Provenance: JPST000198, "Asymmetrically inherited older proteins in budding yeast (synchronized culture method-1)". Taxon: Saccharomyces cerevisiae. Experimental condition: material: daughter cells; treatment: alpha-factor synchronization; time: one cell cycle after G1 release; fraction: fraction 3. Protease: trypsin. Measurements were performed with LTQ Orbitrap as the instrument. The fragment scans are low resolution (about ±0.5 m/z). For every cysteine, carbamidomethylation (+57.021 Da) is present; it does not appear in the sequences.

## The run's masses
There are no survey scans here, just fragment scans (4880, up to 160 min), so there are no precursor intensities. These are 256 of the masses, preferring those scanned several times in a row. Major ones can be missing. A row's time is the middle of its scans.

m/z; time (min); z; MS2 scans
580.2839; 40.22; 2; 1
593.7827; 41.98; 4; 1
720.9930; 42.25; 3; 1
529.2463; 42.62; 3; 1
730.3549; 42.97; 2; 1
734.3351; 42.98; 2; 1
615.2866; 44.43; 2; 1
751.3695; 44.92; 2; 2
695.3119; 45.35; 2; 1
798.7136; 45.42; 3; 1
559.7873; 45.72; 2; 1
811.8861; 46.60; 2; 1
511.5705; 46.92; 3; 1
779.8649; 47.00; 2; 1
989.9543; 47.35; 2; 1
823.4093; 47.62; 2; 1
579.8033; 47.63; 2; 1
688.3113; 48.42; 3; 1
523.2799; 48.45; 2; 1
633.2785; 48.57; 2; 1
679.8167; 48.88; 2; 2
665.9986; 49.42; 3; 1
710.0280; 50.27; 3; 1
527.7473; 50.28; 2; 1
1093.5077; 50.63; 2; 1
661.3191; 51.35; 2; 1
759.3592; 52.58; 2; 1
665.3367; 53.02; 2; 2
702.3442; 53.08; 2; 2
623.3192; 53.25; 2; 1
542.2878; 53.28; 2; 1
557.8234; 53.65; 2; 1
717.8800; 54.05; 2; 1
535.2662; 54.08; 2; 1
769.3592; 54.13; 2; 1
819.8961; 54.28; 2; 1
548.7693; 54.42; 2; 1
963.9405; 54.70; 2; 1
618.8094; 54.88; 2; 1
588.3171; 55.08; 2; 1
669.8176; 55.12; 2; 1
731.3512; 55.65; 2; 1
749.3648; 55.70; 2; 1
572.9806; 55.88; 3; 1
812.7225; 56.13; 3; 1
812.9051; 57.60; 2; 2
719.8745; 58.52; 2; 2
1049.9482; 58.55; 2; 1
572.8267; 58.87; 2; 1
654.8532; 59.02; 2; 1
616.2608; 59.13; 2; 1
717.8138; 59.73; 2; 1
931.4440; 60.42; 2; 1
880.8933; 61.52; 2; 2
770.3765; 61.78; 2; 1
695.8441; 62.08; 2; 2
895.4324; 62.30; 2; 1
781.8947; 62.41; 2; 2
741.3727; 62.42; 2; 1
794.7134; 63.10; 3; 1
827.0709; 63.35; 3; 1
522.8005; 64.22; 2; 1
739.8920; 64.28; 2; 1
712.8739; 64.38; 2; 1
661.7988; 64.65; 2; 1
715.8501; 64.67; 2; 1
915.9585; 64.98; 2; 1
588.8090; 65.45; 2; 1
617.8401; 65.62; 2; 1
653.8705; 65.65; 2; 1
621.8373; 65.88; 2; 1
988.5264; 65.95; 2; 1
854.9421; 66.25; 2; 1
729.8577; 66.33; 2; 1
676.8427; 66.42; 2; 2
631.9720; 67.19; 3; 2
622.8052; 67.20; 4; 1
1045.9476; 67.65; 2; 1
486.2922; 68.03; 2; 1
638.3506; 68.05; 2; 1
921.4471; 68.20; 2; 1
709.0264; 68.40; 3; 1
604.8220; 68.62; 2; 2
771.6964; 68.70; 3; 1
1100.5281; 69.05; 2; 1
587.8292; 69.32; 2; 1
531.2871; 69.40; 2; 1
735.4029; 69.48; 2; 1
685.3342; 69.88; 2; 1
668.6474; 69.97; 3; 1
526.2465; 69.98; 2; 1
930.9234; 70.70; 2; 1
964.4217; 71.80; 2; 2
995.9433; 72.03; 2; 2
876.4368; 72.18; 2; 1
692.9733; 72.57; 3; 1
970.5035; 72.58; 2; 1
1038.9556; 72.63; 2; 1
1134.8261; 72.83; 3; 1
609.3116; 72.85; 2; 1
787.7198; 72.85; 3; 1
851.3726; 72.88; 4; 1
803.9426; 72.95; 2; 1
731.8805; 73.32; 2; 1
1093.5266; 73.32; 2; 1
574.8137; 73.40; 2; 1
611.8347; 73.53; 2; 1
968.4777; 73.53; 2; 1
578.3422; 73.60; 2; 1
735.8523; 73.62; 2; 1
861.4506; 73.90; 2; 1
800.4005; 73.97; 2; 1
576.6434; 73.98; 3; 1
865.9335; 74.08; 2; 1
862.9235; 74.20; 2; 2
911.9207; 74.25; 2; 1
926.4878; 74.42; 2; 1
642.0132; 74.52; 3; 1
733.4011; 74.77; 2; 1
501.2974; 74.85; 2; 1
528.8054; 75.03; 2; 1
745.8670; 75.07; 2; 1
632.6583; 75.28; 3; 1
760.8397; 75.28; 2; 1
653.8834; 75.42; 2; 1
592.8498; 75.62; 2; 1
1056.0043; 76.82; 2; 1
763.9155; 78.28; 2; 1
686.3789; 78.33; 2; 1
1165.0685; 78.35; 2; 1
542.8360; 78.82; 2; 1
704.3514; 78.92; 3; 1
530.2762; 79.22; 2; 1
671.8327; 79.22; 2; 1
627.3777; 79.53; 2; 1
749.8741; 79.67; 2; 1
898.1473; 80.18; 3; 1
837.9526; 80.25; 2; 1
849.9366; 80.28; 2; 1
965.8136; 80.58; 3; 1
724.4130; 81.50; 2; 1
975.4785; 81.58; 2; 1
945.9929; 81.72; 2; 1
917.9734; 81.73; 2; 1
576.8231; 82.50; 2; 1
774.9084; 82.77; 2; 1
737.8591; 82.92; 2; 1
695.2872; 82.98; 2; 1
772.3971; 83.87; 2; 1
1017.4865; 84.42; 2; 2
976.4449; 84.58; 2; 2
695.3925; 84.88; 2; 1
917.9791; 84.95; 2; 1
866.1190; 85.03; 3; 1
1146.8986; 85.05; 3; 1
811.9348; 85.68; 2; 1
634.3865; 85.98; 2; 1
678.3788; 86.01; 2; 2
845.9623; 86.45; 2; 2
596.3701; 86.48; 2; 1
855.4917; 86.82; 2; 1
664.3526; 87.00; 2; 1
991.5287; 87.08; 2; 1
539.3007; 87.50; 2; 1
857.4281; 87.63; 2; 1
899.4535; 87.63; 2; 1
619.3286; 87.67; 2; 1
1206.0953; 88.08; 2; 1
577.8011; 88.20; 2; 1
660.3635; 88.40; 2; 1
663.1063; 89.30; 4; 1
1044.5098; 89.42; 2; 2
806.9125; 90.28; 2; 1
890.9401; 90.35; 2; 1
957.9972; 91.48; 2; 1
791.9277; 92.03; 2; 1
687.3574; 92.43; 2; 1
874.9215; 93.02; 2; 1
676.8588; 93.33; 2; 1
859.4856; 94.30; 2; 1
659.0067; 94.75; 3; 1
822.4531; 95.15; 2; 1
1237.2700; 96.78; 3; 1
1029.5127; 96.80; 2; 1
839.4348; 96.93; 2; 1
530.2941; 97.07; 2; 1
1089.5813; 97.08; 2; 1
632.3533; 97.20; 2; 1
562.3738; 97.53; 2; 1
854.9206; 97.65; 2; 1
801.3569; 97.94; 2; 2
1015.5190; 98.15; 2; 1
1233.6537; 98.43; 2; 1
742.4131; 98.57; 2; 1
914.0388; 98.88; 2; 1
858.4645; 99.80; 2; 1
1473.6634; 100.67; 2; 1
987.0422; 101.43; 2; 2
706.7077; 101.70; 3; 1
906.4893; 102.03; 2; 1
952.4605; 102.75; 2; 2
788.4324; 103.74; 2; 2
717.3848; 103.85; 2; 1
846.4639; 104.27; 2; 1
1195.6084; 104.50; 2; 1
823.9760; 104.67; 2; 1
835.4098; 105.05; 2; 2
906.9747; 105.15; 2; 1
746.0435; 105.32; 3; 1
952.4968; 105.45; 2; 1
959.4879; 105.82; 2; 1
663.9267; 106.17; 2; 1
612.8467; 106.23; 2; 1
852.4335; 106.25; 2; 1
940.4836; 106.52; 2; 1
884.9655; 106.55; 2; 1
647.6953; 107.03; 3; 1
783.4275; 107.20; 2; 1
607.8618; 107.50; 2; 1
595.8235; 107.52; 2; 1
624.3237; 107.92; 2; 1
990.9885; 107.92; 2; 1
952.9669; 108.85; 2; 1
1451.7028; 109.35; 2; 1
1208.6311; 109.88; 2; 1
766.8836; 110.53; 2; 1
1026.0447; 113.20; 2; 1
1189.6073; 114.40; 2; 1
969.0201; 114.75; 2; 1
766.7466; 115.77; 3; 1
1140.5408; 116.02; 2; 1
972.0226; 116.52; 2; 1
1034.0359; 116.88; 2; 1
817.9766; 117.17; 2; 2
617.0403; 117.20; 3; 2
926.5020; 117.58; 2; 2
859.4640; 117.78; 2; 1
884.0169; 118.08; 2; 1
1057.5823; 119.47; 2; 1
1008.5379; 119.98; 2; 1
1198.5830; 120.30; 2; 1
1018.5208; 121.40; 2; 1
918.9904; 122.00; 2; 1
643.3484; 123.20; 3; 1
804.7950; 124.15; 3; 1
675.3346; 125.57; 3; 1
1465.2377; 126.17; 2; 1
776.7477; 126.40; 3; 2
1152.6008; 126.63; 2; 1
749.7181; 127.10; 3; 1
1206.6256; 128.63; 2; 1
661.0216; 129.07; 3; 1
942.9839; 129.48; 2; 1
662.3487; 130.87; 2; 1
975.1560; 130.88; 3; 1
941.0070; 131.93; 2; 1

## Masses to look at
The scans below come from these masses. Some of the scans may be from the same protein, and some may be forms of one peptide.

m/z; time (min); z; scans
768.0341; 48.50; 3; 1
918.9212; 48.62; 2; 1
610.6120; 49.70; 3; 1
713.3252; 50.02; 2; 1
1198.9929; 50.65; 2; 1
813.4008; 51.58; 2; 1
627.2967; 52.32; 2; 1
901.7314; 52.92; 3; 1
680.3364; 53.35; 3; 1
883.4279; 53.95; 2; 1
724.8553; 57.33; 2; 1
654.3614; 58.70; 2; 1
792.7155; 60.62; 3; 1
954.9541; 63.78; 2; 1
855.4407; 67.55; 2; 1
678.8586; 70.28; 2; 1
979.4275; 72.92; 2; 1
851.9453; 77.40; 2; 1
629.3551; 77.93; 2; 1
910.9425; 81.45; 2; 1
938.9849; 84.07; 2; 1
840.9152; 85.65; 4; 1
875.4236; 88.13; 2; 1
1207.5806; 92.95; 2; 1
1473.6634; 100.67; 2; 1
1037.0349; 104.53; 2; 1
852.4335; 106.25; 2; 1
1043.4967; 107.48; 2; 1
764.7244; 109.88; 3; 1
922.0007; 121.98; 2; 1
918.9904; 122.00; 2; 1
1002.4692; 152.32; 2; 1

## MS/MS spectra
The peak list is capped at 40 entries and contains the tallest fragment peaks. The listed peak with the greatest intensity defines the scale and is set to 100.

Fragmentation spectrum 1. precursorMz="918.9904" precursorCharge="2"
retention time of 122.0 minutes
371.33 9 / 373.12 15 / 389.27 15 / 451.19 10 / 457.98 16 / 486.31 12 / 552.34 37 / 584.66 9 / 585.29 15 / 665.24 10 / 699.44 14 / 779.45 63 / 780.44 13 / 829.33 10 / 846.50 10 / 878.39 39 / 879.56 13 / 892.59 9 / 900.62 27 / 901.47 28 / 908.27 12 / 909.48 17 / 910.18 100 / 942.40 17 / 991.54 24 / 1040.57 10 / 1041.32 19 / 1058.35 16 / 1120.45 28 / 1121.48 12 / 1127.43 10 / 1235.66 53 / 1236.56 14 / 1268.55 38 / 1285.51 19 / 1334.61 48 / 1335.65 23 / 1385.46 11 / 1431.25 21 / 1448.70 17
Sequence: QFNIVDEIVNIYELK 99%
From: Peroxisomal membrane protein import receptor PEX19 (PEX19, Q07418)
What each peak is: prec-H2O++ (910.18), y6 (779.45), y10 (1235.66), y11 (1334.61), y7 (878.39), b11-NH3 (1268.55), y4 (552.34), y9 (1120.45), y8 (991.54), y11 M+1 (1335.65), b11 (1285.51), b8-NH3 (942.40), b12 (1448.70), b9 (1058.35), b5-NH3 (585.29), b3-NH3 (373.12), y3 (389.27), b6-H2O (699.44), y10 M+1 (1236.56), y7 M+1 (879.56), y6 M+1 (780.44), b4-NH3 (486.31), y9 M+1 (1121.48), b7-NH3 (829.33), b7 (846.50), b9-H2O (1040.57), y5 (665.24)

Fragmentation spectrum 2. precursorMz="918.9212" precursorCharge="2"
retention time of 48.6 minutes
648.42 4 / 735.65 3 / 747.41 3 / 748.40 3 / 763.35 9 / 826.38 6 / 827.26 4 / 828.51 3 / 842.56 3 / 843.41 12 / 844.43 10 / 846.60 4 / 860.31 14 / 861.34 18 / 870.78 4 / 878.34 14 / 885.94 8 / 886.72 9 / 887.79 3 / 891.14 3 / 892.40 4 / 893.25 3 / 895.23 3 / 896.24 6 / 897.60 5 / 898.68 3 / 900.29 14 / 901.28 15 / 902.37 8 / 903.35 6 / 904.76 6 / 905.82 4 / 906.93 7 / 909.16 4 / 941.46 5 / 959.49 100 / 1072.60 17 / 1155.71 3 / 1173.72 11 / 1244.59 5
Sequence: YSNNNATLPVDNDGAGSK 90%
From: Conserved oligomeric Golgi complex subunit 6 (COG6, P53959)
What each peak is: y10 (959.49), b8-NH3 (861.34), y11 (1072.60), b8 (878.34), b8-H2O (860.31), y12 (1173.72), y8 (763.35), y13 (1244.59), y10-H2O (941.46), y7 (648.42), b7-H2O (747.41)

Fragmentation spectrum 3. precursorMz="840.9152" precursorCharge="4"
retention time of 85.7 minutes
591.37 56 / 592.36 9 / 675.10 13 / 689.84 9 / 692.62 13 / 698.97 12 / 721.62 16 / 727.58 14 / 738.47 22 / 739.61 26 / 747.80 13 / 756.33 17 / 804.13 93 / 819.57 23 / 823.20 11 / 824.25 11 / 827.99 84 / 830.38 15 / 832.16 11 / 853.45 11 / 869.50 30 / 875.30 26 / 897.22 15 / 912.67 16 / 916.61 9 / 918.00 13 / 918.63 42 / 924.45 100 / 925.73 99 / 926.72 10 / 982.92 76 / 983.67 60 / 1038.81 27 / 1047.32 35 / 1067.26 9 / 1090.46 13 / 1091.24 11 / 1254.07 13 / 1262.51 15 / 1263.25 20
Sequence: K[Label:13C(6)]TELIFVDDNSQDGSVEEVDALAHQGYNVR[Label:13C(6)] 90%
From: Dolichol-phosphate mannosyltransferase (DPM1, P14020)
What each peak is: y17++ (925.73), y14++ or y22+++ (804.13), y18++ (982.92), b5 (591.37), y19++ (1047.32), y24+++ (875.30), y13++ (739.61), b7-H2O or b15-H2O++ (819.57), b6 (738.47), b13++ (756.33), y23++ (1262.51), y16++ (897.22), y20+++ (727.58), y12++ (675.10), y20++ (1090.46), b12++ (698.97), y15++ (853.45), b25+++ or y17-H2O++ (916.61), b5 M+1 (592.36)

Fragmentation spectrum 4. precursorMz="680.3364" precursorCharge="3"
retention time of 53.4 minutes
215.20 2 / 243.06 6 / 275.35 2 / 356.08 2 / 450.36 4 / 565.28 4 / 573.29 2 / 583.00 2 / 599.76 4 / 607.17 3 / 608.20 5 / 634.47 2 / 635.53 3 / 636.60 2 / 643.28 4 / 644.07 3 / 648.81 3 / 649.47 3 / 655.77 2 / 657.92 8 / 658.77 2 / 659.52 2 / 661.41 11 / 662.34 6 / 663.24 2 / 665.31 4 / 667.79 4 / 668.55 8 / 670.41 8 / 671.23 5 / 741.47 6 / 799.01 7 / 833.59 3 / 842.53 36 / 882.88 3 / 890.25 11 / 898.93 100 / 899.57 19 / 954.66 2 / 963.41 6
Sequence: IELSDDSDVEVHPNVDKK 90%
From: Hsp90 co-chaperone Cdc37 (CDC37, P06101)
What each peak is: y16++ (898.93), y15++ (842.53), y16-H2O++ or y16-NH3++ (890.25), b12-H2O++ (661.41), b12++ (670.41), y14++ (799.01), y13++ (741.47), y17++ (963.41), b2 (243.06), b16++ (882.88)

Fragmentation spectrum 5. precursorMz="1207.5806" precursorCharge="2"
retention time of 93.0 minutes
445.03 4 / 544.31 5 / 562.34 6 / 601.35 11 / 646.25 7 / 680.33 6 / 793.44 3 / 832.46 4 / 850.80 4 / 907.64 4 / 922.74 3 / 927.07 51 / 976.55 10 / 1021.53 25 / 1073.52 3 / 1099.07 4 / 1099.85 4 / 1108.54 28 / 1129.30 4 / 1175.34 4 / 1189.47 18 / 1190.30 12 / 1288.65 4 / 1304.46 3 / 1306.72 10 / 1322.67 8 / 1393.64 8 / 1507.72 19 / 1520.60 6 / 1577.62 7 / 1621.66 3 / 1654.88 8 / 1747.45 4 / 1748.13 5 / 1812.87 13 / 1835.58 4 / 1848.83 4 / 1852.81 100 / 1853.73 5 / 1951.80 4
Sequence: SEFVVPTFGQDVSPMINSTSSGK 99%
From: Ribonuclease MRP protein subunit SNM1 (SNM1, P40993)
What each peak is: y18 (1852.81), y18++ (927.07), y11 (1108.54), y10 (1021.53), y15 (1507.72), b11-H2O (1189.47), b11-H2O M+1 (1190.30), y19++ (976.55), b12 (1306.72), b13 (1393.64), y13 (1322.67), y16 (1654.88), y7 (680.33), b5 (562.34), y18 M+1 (1853.73), b5-H2O (544.31), b12-H2O (1288.65), y21++ (1099.85), b8 (907.64), b17 (1848.83), b15 (1621.66), y8 (793.44)

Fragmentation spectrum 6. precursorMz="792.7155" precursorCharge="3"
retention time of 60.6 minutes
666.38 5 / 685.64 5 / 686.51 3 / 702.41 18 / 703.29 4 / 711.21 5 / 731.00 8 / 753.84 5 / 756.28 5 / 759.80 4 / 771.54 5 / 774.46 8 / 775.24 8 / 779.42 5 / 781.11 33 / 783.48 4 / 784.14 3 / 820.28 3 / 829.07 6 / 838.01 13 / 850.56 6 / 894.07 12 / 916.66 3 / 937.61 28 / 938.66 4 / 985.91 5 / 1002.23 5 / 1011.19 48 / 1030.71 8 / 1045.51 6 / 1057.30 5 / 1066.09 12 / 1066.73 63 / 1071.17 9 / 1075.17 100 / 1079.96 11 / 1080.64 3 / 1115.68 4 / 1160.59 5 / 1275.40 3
Sequence: VQQFSSTSHVDDEDVNSIAVAK 99%
From: Suppressor protein STP22 of temperature-sensitive alpha-factor receptor and arginine permease (STP22, P25604)
What each peak is: y20++ (1075.17), y19++ (1011.19), y18++ (937.61), y7 (702.41), b15++ (838.01), y17++ (894.07), y20-H2O++ (1066.09), b20++ (1079.96), b20-H2O++ (1071.17), b13++ (731.00), y10 (1045.51), y16++ (850.56), b12++ (666.38), y14++ (756.28), y11 (1160.59), b21++ (1115.68), y7 M+1 (703.29), y8-H2O (783.48), y9 (916.66)

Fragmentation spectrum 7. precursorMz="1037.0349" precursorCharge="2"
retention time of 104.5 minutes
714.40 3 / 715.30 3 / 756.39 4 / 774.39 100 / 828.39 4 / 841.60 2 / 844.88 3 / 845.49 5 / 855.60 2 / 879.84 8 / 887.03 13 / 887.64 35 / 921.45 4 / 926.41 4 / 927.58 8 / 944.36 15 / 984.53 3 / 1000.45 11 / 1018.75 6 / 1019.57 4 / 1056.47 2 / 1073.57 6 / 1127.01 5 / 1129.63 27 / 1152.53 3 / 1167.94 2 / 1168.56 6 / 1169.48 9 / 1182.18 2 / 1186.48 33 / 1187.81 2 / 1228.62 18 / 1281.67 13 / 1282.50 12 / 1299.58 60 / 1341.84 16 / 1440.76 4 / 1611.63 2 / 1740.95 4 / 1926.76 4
Sequence: AFNGDQVIVELLPQSEWK 99%
From: Exosome complex exonuclease DIS3 (DIS3, Q08162)
What each peak is: y6 (774.39), b12 (1299.58), y7 (887.64), b11 (1186.48), y9 (1129.63), y10 (1228.62), y11 (1341.84), b9 (944.36), b12-H2O (1281.67), b12-H2O M+1 (1282.50), y8 (1000.45), b11-NH3 (1169.48), b11-H2O (1168.56), b10 (1073.57), b8 (845.49), b17 (1926.76), y6-H2O (756.39), y12 (1440.76), b9-H2O (926.41), b8-NH3 (828.39), b7-NH3 (715.30), b7-H2O (714.40), b10-NH3 (1056.47), b15 (1611.63)

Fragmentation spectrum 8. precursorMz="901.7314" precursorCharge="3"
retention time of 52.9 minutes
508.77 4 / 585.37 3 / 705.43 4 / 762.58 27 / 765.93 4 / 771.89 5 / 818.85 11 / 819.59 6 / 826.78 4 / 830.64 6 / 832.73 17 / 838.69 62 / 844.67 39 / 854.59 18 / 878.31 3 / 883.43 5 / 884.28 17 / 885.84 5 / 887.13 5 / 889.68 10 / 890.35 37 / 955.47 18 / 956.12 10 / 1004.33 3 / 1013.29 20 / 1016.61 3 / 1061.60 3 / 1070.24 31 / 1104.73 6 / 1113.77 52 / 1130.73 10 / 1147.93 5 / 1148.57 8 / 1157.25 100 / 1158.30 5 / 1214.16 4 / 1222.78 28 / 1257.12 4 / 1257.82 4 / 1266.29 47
Sequence: TASMSSNDTTAINDYDTTNDKNPAR 99%
From: Serine/threonine-protein kinase TDA1 (TDA1, Q03533)
What each peak is: y21++ (1157.25), y20++ (1113.77), y23++ (1266.29), b16++ or y23+++ (844.67), y19++ (1070.24), y22++ (1222.78), y13++ (762.58), y18++ (1013.29), y17++ (955.47), y15++ (854.59), y14++ (818.85), y21+++ (771.89), b17-H2O++ (885.84), y9 (1016.61), y5 (585.37), b9-NH3 (878.31)

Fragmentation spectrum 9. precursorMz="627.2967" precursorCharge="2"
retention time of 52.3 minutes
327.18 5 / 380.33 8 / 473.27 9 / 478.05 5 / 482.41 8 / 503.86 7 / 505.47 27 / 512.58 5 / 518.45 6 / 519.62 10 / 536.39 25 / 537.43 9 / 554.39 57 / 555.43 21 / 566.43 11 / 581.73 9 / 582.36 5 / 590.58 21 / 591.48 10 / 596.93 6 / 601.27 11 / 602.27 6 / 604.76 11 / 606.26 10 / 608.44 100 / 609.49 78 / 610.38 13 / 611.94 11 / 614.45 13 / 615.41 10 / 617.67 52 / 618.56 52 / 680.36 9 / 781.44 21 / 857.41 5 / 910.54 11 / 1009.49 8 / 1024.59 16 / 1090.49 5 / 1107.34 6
Sequence: NDNETNWNLK[Label:13C(6)] 99%
From: NET1-associated nuclear protein 1 (NAN1, Q02931)
What each peak is: prec-H2O++ (618.56), y6 (781.44), y8 (1024.59), y7 (910.54), y4 (566.43), b4 (473.27), y5 (680.36), y3 (380.33), y8-H2O++ (503.86), b3-NH3 (327.18), b7-NH3 (857.41)

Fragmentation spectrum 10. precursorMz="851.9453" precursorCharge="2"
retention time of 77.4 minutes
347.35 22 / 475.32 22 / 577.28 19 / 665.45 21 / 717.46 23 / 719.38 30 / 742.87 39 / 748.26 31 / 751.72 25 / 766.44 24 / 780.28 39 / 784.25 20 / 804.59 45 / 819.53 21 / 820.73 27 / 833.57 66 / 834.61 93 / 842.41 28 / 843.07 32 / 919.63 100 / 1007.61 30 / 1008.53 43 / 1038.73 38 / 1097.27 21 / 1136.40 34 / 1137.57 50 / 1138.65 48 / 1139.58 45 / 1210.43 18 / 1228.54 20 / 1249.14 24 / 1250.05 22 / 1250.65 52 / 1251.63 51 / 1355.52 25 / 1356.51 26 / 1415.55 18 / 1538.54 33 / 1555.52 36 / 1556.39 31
Sequence: TVSEFTLDSEIQTVK[Label:13C(6)] 45%; else something else 55%
From: NET1-associated nuclear protein 1 (NAN1, Q02931), if the peptide is right
What each peak is: y10 (1139.58), y9 (1038.73), prec-H2O++ (843.07), y13++ (751.72), b6 (665.45), y5-NH3 (577.28), y12 (1415.55)

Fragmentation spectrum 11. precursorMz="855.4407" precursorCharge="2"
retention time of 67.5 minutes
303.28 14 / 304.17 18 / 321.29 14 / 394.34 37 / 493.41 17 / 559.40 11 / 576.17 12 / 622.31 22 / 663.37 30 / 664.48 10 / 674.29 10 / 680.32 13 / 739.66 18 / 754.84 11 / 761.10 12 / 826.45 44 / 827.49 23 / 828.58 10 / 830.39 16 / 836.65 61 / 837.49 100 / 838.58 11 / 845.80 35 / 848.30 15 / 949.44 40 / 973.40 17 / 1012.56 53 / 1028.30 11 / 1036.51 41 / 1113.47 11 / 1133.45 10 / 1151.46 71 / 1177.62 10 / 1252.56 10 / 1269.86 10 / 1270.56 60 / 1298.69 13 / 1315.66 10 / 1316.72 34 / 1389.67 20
Sequence: unknown

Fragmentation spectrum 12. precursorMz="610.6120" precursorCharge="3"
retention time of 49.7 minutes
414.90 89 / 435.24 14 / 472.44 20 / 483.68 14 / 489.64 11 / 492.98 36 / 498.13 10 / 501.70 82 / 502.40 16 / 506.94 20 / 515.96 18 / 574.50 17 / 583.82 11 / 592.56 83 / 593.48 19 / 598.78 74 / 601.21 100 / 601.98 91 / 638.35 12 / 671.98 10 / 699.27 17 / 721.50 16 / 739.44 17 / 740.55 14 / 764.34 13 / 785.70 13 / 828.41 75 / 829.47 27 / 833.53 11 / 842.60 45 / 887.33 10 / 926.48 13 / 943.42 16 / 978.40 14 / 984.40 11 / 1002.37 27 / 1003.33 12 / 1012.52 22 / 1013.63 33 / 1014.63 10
Sequence: VHMDSETSDPNEVEIK 99%
From: Exosome complex exonuclease DIS3 (DIS3, Q08162)
What each peak is: y7++ (414.90), b9++ (501.70), y7 (828.41), b15++ (842.60), b9 (1002.37), y7 M+1 (829.47), y8++ (472.44), y9++ (515.96), b6 (699.27), y8 (943.42), b13++ (721.50), b8-H2O++ (435.24), b14++ (785.70), b9 M+1 (1003.33), b15-H2O++ (833.53), b9-H2O (984.40), b12++ (671.98), b8 (887.33)

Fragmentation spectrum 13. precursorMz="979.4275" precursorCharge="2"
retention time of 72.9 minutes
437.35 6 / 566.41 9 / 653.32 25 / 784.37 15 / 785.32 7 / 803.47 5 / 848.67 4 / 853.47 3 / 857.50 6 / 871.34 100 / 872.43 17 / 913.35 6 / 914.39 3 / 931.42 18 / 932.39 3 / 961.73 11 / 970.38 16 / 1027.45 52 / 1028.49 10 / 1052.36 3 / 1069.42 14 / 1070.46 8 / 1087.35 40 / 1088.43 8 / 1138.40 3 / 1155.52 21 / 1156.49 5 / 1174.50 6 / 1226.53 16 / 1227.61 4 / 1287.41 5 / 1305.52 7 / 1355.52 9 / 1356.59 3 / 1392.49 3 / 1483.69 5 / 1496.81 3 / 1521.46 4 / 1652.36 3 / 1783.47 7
Sequence: IMTEQEAQGVSMSEMMR 99%
From: Polyamine transporter 2 (TPO2, P53283)
What each peak is: y7 (871.34), y9 (1027.45), b10 (1087.35), y5 (653.32), y10 (1155.52), b8 (931.42), y7 M+1 (872.43), y11 (1226.53), y6 (784.37), b10-H2O (1069.42), y9 M+1 (1028.49), y12 (1355.52), y4 (566.41), b10 M+1 (1088.43), b12 (1305.52), y15++ (857.50), b8-H2O (913.35), b11 (1174.50), y3 (437.35), b12-H2O (1287.41), b7 (803.47), y13 (1483.69), y11 M+1 (1227.61), b14 (1521.46), b8 M+1 (932.39), y12 M+1 (1356.59), b13 (1392.49), y10-NH3 (1138.40), y7-H2O (853.47)

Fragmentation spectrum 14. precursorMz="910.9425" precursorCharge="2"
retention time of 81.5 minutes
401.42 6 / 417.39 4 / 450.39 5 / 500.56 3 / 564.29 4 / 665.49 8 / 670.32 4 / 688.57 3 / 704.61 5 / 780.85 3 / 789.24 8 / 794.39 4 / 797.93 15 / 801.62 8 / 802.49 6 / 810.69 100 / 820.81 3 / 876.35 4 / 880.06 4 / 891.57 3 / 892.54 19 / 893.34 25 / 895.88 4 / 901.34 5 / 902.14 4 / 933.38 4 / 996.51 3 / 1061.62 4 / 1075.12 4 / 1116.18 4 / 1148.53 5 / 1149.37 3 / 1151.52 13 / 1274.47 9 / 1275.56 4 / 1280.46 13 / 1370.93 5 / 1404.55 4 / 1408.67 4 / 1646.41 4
Sequence: ILWQENENETFLER 99%
From: Protein SIP5 (SIP5, P40210)
What each peak is: y12++ (797.93), y10 (1280.46), y9 (1151.52), y12-H2O++ or y12-NH3++ (789.24), y5 (665.49), y4 (564.29), y11 (1408.67), y3 (417.39), b5 (670.32), b11 (1404.55), y6 (794.39), y7-NH3 (891.57)

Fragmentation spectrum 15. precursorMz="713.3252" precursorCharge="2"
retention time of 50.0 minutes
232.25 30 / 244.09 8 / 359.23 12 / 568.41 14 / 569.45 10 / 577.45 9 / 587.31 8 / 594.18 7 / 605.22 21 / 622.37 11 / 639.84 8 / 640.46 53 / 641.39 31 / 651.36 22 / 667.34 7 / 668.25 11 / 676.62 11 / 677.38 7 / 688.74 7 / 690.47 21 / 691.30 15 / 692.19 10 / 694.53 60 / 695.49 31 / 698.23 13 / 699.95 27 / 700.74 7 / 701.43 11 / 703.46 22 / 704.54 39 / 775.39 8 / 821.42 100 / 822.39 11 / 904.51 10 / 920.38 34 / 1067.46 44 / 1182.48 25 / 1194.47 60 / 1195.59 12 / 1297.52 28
Sequence: KDDFVIGGCSDGR 99%
From: U3 small nucleolar RNA-associated protein 4 (UTP4, Q06679)
What each peak is: y8 (821.42), b11 (1194.47), y12-H2O++ (640.46), y10 (1067.46), prec-H2O++ (704.54), y9 (920.38), y2 (232.25), y12 (1297.52), y11 (1182.48), y6 (651.36), b5 (605.22), b11 M+1 (1195.59), b3 (359.23), y8 M+1 (822.39), b5-H2O (587.31), b7 (775.39), b2 (244.09), y5 (594.18)

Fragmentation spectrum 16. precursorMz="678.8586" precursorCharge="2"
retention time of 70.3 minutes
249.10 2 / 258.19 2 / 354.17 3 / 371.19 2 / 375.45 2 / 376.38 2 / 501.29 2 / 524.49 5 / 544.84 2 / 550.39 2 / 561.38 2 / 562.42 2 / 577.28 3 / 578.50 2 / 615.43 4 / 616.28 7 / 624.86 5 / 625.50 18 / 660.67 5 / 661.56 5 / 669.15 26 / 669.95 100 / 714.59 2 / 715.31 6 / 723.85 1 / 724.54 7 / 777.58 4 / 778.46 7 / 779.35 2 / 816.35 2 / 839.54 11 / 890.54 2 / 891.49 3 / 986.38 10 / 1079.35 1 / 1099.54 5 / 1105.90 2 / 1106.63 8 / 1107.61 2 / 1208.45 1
Sequence: unassigned

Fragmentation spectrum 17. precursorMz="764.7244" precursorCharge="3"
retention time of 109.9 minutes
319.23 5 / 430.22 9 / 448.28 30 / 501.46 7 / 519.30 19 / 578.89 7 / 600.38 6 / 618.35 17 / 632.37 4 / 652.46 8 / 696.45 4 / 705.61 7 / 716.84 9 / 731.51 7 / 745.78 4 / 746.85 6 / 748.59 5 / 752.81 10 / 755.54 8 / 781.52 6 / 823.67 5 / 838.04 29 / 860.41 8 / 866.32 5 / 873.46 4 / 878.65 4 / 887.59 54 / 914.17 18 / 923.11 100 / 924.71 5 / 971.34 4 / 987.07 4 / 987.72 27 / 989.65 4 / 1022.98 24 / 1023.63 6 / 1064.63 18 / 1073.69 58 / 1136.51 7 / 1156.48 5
Sequence: TKVEQEEAQIFEELVAEATK 99%
From: DnaJ-like protein 1 (DJP1, P40564)
What each peak is: b16++ (923.11), b19++ (1073.69), b15++ (887.59), y4 (448.28), b14++ (838.04), b17++ (987.72), b18++ or y18-H2O++ (1022.98), y5 (519.30), b19-H2O++ (1064.63), b16-H2O++ (914.17), y6 (618.35), y4-H2O (430.22), b12++ (716.84), b11++ (652.46), y8 (860.41), b10++ (578.89), y7 (731.51), y10 (1136.51), y6-H2O (600.38), b13++ (781.52), y3 (319.23), b10 (1156.48), y9 (989.65), b15-H2O++ (878.65)

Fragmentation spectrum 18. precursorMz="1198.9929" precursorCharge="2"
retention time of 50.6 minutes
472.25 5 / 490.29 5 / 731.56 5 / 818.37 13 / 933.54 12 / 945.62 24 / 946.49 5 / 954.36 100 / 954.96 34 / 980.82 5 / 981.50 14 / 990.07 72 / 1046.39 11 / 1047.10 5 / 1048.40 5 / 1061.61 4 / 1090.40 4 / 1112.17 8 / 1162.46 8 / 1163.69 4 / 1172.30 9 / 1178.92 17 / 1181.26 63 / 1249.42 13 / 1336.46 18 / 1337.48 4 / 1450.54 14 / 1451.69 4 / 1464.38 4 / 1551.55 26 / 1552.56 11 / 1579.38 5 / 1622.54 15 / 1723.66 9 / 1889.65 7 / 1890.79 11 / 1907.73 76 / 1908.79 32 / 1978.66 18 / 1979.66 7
Sequence: SSMIAPSTATNSSNDDSCSYSSK 99%
From: Serine/threonine-protein kinase Haspin homolog ALK1 (ALK1, P43633)
What each peak is: y18++ (954.36), y18 (1907.73), y19++ (990.07), y18 M+1 (1908.79), y14 (1551.55), y18-H2O++ (945.62), y12 (1336.46), y19 (1978.66), y15 (1622.54), y13 (1450.54), y11 (1249.42), y7 or a9 (818.37), y8 (933.54), y14 M+1 (1552.56), y18-NH3 (1890.79), y20++ (1046.39), y16 (1723.66), y10 (1162.46), y21++ (1112.17), y18-H2O (1889.65), y19 M+1 (1979.66), y9 (1048.40), y19-H2O++ (980.82), b5 (490.29), b5-H2O (472.25), y13 M+1 (1451.69), b11 (1061.61), y12 M+1 (1337.48)

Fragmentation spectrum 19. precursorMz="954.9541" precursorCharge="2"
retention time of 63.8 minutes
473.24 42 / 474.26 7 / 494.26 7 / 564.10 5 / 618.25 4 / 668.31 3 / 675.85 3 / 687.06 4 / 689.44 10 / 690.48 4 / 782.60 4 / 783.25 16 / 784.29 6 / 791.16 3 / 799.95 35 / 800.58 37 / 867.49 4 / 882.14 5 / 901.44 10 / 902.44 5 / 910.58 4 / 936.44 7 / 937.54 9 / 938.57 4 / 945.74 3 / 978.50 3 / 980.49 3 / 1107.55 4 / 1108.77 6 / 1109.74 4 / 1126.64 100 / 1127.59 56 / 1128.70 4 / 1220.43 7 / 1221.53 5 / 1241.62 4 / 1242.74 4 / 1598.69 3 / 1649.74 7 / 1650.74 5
Sequence: FYPEMDPKPDSNVEIK 99%
From: Homocitrate dehydratase, mitochondrial (ACO2, P39533)
What each peak is: y10 (1126.64), y10 M+1 (1127.59), y14++ (799.95), b6 (783.25), y8 (901.44), y6 (689.44), b14 (1649.74), b10 (1220.43), b6 M+1 (784.29), b10 M+1 (1221.53), b14 M+1 (1650.74), y8 M+1 (902.44), y12++ (687.06), y11 (1241.62), y6 M+1 (690.48), y11 M+1 (1242.74), a8 (980.49), b5 (668.31), y14 (1598.69)

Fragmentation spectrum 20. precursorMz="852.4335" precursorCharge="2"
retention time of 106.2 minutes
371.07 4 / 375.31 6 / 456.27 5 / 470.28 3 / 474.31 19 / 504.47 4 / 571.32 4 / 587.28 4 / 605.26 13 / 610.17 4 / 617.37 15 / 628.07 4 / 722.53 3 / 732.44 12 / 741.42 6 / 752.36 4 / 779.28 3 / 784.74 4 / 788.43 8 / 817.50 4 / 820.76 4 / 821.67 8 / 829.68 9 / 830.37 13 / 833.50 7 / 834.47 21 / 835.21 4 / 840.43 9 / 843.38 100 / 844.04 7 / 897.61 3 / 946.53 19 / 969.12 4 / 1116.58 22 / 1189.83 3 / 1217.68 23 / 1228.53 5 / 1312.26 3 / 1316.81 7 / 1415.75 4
Sequence: QCVVTGLVDDLESLR 99%
From: Malonyl CoA-acyl carrier protein transacylase, mitochondrial (MCT1, Q12283)
What each peak is: prec-H2O++ (843.38), y11 (1217.68), y10 (1116.58), y8 (946.53), y5 (617.37), y7-NH3 (830.37), y6 (732.44), b8-NH3 (840.43), y14++ (788.43), y12 (1316.81), y3 (375.31), b7-NH3 (741.42), y13 (1415.75), b3-NH3 (371.07), b5-NH3 (571.32), y4 (504.47), b4-NH3 (470.28)

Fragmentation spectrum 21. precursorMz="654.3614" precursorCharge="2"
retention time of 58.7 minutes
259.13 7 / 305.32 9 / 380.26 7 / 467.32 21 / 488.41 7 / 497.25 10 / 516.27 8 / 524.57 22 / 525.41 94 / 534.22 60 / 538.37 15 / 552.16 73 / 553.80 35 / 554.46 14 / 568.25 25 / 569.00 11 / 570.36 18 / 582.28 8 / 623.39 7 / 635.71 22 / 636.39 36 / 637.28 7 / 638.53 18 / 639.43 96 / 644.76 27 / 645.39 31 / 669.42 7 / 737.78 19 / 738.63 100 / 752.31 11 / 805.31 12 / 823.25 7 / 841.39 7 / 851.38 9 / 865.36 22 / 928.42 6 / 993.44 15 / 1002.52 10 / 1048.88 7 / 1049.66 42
Sequence: EEPTIVTASNLK[Label:13C(6)] 99%
From: rRNA-processing protein EBP2 (EBP2, P36049)
What each peak is: y7 (738.63), y6 (639.43), y10++ (525.41), y10 (1049.66), prec-H2O++ (645.39), y4 (467.32), b5 (570.36), y5 (538.37), y10-H2O++ (516.27), b2 (259.13), b6 (669.42), b8 (841.39), y3 (380.26), b9 (928.42)

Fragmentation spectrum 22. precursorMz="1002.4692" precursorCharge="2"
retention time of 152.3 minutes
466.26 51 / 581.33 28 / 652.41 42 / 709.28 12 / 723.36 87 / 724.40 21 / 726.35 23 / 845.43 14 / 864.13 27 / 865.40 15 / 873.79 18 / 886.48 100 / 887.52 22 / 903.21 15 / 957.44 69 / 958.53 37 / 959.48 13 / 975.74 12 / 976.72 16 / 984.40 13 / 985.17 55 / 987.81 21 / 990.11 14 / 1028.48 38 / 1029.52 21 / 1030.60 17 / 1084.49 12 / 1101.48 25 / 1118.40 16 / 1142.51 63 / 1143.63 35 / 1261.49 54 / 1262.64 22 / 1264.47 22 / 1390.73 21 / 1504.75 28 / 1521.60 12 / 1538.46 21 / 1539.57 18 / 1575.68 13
Sequence: KLNKDETQSGYSTTEM[Oxidation]R 60%; else something else 40%
From: GLC7-interacting protein 1 (GIP1, P38229), if the peptide is right
What each peak is: b8 (957.44), b4-H2O (466.26), b8 M+1 (958.53), b5-H2O (581.33), b10 (1101.48), b11 (1264.47), y7 (903.21), b10-NH3 (1084.49)

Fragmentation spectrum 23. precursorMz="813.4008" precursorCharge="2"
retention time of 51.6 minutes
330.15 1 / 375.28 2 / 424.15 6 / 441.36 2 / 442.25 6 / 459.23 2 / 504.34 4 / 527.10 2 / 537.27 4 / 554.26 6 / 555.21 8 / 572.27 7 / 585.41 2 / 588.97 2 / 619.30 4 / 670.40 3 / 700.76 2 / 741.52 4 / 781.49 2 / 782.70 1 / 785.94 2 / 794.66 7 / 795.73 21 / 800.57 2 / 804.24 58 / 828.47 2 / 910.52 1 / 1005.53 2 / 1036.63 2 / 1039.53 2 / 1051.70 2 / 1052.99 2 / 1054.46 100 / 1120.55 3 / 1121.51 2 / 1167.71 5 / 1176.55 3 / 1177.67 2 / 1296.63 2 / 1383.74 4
Sequence: QNSEIPESASSETLK[Label:13C(6)] 99%
From: Golgin IMH1 (IMH1, Q06704)
What each peak is: y10 (1054.46), prec-H2O++ (804.24), b5-NH3 (555.21), b5 (572.27), b5-H2O (554.26), b4-NH3 (442.25), y11 (1167.71), y13 (1383.74), y7 (741.52), y6 (670.40), b7-NH3 (781.49), y8 (828.47), b4 (459.23), b3 (330.15)

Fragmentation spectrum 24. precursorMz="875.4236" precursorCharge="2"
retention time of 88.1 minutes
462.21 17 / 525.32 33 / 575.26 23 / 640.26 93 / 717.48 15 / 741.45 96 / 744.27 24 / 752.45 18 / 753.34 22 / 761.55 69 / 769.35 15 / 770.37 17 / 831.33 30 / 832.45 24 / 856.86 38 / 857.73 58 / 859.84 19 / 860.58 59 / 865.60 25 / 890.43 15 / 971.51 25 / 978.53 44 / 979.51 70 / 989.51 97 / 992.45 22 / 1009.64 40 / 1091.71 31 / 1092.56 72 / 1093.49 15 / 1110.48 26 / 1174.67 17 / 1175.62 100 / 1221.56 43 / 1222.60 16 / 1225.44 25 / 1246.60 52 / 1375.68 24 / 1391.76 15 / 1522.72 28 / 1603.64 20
Sequence: no peptide assigned

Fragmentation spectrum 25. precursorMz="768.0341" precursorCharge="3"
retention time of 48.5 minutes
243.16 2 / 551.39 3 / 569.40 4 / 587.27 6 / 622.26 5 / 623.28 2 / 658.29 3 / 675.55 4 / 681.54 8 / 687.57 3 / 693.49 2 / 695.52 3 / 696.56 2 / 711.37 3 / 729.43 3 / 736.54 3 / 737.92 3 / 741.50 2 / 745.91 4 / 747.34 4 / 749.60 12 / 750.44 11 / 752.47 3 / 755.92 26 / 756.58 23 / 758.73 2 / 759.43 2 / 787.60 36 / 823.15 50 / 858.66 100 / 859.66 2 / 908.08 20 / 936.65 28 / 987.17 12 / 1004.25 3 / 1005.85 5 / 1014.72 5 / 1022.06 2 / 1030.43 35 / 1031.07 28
Sequence: IESTGVAAPMQGTEEPEKGDQK 90%
From: DNA replication fork-blocking protein FOB1 (FOB1, O13329)
What each peak is: y16++ (858.66), y15++ (823.15), y14++ (787.60), y20++ (1030.43), y18++ (936.65), y17++ (908.08), y19++ (987.17), y20-H2O+++ (681.54), b6 (587.27), b20++ (1014.72), b13++ (622.26), b6-H2O (569.40), b7 (658.29), b8 (729.43), b8-H2O (711.37), b2 (243.16)

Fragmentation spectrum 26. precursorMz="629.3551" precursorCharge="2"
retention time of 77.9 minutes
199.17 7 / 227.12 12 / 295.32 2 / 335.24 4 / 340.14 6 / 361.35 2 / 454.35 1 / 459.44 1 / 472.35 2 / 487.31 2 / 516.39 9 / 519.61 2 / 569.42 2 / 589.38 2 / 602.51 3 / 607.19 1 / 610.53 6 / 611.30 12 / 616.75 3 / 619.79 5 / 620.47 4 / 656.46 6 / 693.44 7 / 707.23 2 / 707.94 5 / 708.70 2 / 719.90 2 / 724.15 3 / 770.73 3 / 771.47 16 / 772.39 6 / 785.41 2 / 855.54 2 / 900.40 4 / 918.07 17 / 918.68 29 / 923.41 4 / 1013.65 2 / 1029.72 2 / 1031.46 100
Sequence: IIIFDSDLSTK[Label:13C(6)] 99%
From: NET1-associated nuclear protein 1 (NAN1, Q02931)
What each peak is: y9 (1031.46), y8 (918.68), y7 (771.47), b2 (227.12), y9++ (516.39), a2 (199.17), y7 M+1 (772.39), y6 (656.46), b3 (340.14), prec-H2O++ (620.47), y8-H2O (900.40), b5 (602.51), b4 (487.31), y4 (454.35)

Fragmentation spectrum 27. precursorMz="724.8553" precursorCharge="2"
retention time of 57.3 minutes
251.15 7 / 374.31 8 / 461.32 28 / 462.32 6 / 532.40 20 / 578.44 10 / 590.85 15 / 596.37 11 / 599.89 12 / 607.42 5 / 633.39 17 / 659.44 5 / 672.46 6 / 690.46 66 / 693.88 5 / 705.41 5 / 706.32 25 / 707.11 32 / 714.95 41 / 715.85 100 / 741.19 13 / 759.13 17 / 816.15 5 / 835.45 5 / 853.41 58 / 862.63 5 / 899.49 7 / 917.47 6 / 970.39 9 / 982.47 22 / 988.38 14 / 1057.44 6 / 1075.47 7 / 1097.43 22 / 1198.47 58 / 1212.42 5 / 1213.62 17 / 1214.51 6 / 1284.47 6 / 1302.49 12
Sequence: no confident match

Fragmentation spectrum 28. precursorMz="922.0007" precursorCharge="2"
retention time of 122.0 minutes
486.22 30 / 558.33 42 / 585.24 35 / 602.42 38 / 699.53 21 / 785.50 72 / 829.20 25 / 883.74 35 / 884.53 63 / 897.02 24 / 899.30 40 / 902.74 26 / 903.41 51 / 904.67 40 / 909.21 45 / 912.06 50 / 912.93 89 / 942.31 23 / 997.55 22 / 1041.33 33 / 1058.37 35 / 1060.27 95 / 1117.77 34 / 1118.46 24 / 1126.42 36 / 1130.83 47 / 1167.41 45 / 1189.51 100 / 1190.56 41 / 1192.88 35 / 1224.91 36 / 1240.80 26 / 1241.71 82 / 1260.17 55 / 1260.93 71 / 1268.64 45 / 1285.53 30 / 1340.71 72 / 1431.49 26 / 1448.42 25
Against scan 1, this peptide measures about 6.02 Da heavier. Recurring here: scan 1's b11. Shifted by that mass: scan 1's y4 to 558.33, y6 to 785.50, y7 to 884.53, y8 to 997.55, y10 to 1241.71.
Sequence: QFNIVDEIVNIYELK[Label:13C(6)] 99%
From: Peroxisomal membrane protein import receptor PEX19 (PEX19, Q07418)
What each peak is: prec-H2O++ (912.93), y10 (1241.71), y11 (1340.71), y6 (785.50), y7 (884.53), y4 (558.33), b5 (602.42), b4-NH3 (486.22), b11 (1285.53), y8 (997.55)

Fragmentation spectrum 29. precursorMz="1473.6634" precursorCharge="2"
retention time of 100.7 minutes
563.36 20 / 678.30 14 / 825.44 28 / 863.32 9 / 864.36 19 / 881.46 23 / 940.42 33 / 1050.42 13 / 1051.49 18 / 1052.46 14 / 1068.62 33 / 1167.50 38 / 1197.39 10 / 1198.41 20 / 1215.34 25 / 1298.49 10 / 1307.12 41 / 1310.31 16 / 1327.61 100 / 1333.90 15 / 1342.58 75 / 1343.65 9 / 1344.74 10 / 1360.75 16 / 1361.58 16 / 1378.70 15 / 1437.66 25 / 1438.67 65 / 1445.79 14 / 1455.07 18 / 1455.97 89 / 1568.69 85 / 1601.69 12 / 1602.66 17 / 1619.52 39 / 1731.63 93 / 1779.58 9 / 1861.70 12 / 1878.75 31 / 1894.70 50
Sequence: YVAGGGYNVGNYYLQCVQDFDSETVK 99%
From: Reduced viability upon starvation protein 161 (RVS161, P25343)
What each peak is: y11 (1327.61), y14 (1731.63), y12 (1455.97), y13 (1568.69), y24++ (1342.58), y12-NH3 (1438.67), y15 (1894.70), y23++ (1307.12), b15 (1619.52), y10 (1167.50), y8 (940.42), y9 (1068.62), b17 (1878.75), y7 (825.44), b12 (1215.34), y12-H2O (1437.66), b9 (881.46), y5 (563.36), b12-NH3 (1198.41), b9-NH3 (864.36), y9-NH3 (1051.49), b15-NH3 (1602.66), b13-NH3 (1361.58), b13-H2O (1360.75), b13 (1378.70), y6 (678.30), y9-H2O (1050.42), b17-NH3 (1861.70), b15-H2O (1601.69), b12-H2O (1197.39), b9-H2O (863.32), b16 (1779.58)

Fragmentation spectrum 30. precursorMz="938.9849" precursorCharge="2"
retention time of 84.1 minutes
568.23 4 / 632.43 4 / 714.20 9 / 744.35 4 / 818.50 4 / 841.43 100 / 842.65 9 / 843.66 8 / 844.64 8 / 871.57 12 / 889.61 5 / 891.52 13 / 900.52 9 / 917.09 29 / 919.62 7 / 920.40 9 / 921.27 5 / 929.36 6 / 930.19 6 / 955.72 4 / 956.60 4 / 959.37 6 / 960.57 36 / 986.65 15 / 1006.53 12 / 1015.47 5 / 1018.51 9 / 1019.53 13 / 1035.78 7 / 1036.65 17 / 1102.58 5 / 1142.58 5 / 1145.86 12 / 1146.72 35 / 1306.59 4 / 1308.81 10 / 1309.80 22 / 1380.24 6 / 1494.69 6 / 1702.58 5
Sequence: VPDANAYWLPNENVIR[Label:13C(6)] 90%
From: Dihydrolipoyllysine-residue acetyltransferase component of pyruvate dehydrogenase complex, mitochondrial (LAT1, P12695)
What each peak is: y8 (960.57), y9 (1146.72), b8 (917.09), y10 (1309.80), b8-NH3 (900.52), b7-NH3 (714.20), prec-H2O++ (930.19), y12 (1494.69), y15++ (889.61), b6 (568.23)

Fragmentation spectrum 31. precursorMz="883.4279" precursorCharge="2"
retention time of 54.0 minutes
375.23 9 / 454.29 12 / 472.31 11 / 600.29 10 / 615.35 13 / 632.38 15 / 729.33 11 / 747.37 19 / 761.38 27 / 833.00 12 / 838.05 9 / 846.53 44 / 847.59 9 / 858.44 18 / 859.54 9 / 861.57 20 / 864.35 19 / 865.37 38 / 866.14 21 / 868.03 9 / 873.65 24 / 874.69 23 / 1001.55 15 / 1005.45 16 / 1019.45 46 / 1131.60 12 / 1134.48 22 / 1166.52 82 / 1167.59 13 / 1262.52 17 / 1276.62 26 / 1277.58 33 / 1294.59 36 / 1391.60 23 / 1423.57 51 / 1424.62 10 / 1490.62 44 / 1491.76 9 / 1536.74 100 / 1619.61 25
Sequence: TKLEQFEEEQEVEK 99%
From: DnaJ-like protein 1 (DJP1, P40564)
What each peak is: y12 (1536.74), y9 (1166.52), y11 (1423.57), y8 (1019.45), b12 (1490.62), y10 (1294.59), y6 (761.38), y10-H2O (1276.62), b13 (1619.61), b11 (1391.60), b9 (1134.48), b6 (747.37), b7-H2O (858.44), b10 (1262.52), b8 (1005.45), y5 (632.38), y5-NH3 (615.35), y9 M+1 (1167.59), y13++ (833.00), b4-H2O (454.29), b6-H2O (729.33), b4 (472.31), y11 M+1 (1424.62), b5 (600.29), y3 (375.23), b12 M+1 (1491.76), b7-H2O M+1 (859.54)

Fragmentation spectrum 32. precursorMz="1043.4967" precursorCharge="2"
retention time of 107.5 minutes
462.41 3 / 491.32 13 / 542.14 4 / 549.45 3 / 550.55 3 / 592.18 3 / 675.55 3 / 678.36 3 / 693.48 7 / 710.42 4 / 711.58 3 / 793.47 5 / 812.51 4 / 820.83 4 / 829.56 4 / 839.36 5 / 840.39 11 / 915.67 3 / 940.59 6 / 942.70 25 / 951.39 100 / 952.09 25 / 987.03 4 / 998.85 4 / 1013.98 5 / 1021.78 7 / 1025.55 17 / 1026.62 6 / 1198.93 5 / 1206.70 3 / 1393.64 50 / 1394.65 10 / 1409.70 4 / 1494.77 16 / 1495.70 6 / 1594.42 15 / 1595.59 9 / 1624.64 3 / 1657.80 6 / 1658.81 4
Sequence: LAPFYTPLQDFDESWTR 99%
From: Protein SIP5 (SIP5, P40210)
What each peak is: y15++ (951.39), y11 (1393.64), y15-H2O++ (942.70), y12 (1494.77), y11 M+1 (1394.65), b6 (693.48), y13 (1657.80), y12 M+1 (1495.70), y7 (940.59), y6 (793.47), y16++ (987.03), y13++ (829.56), y13 M+1 (1658.81), y5 (678.36), b6-H2O (675.55), y3 (462.41), y4 (549.45)

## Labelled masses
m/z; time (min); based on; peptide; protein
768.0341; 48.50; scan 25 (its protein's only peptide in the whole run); IESTGVAAPMQGTEEPEKGDQK; FOB1 (rests on one peptide)
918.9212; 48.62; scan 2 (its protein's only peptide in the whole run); YSNNNATLPVDNDGAGSK; COG6 (rests on one peptide)
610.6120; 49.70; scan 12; VHMDSETSDPNEVEIK; DIS3
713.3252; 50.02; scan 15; KDDFVIGGCSDGR; UTP4
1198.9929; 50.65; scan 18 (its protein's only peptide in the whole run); SSMIAPSTATNSSNDDSCSYSSK; ALK1 (rests on one peptide)
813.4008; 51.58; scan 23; QNSEIPESASSETLK[Label:13C(6)]; IMH1
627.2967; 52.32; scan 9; NDNETNWNLK[Label:13C(6)]; NAN1
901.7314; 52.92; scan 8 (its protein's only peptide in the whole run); TASMSSNDTTAINDYDTTNDKNPAR; TDA1 (rests on one peptide)
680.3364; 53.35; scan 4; IELSDDSDVEVHPNVDKK; CDC37
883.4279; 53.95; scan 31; TKLEQFEEEQEVEK; DJP1
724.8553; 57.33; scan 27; not assigned; -
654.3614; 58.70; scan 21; EEPTIVTASNLK[Label:13C(6)]; EBP2
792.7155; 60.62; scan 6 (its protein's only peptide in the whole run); VQQFSSTSHVDDEDVNSIAVAK; STP22 (rests on one peptide)
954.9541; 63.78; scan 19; FYPEMDPKPDSNVEIK; ACO2
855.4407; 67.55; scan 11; not assigned; -
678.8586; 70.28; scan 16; not assigned; -
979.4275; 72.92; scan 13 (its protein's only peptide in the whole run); IMTEQEAQGVSMSEMMR; TPO2 (rests on one peptide)
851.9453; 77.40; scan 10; TVSEFTLDSEIQTVK[Label:13C(6)] (only a guess); NAN1, if the peptide is right
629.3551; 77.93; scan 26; IIIFDSDLSTK[Label:13C(6)]; NAN1
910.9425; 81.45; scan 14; ILWQENENETFLER; SIP5
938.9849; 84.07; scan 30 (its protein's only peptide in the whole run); VPDANAYWLPNENVIR[Label:13C(6)]; LAT1 (rests on one peptide)
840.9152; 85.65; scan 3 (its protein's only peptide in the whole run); K[Label:13C(6)]TELIFVDDNSQDGSVEEVDALAHQGYNVR[Label:13C(6)]; DPM1 (rests on one peptide)
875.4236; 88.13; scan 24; not assigned; -
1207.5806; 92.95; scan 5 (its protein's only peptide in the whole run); SEFVVPTFGQDVSPMINSTSSGK; SNM1 (rests on one peptide)
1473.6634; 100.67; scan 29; YVAGGGYNVGNYYLQCVQDFDSETVK; RVS161
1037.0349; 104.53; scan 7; AFNGDQVIVELLPQSEWK; DIS3
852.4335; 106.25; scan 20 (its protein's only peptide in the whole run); QCVVTGLVDDLESLR; MCT1 (rests on one peptide)
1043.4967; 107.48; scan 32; LAPFYTPLQDFDESWTR; SIP5
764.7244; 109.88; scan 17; TKVEQEEAQIFEELVAEATK; DJP1
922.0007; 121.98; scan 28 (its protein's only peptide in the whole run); QFNIVDEIVNIYELK[Label:13C(6)]; PEX19 (rests on one peptide)
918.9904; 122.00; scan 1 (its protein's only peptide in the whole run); QFNIVDEIVNIYELK; PEX19 (rests on one peptide)
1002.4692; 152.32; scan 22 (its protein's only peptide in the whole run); KLNKDETQSGYSTTEM[Oxidation]R (uncertain); GIP1, if the peptide is right (rests on one peptide)

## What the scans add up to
- Scans 7 and 12: 2 peptides of Exosome complex exonuclease DIS3 (DIS3, Q08162). These scans cover residues 310-327 and 703-718 of its 1001 residues.
- Scans 9 and 26: 2 peptides of NET1-associated nuclear protein 1 (NAN1, Q02931). These scans cover residues 535-544 and 743-753 of its 896 residues. Scan 10 may belong here too.
- Scans 14 and 32: 2 peptides of Protein SIP5 (SIP5, P40210). These scans cover residues 132-148 and 214-227 of its 489 residues.
- Scans 17 and 31: 2 peptides of DnaJ-like protein 1 (DJP1, P40564). These scans cover residues 192-205 and 408-427 of its 432 residues.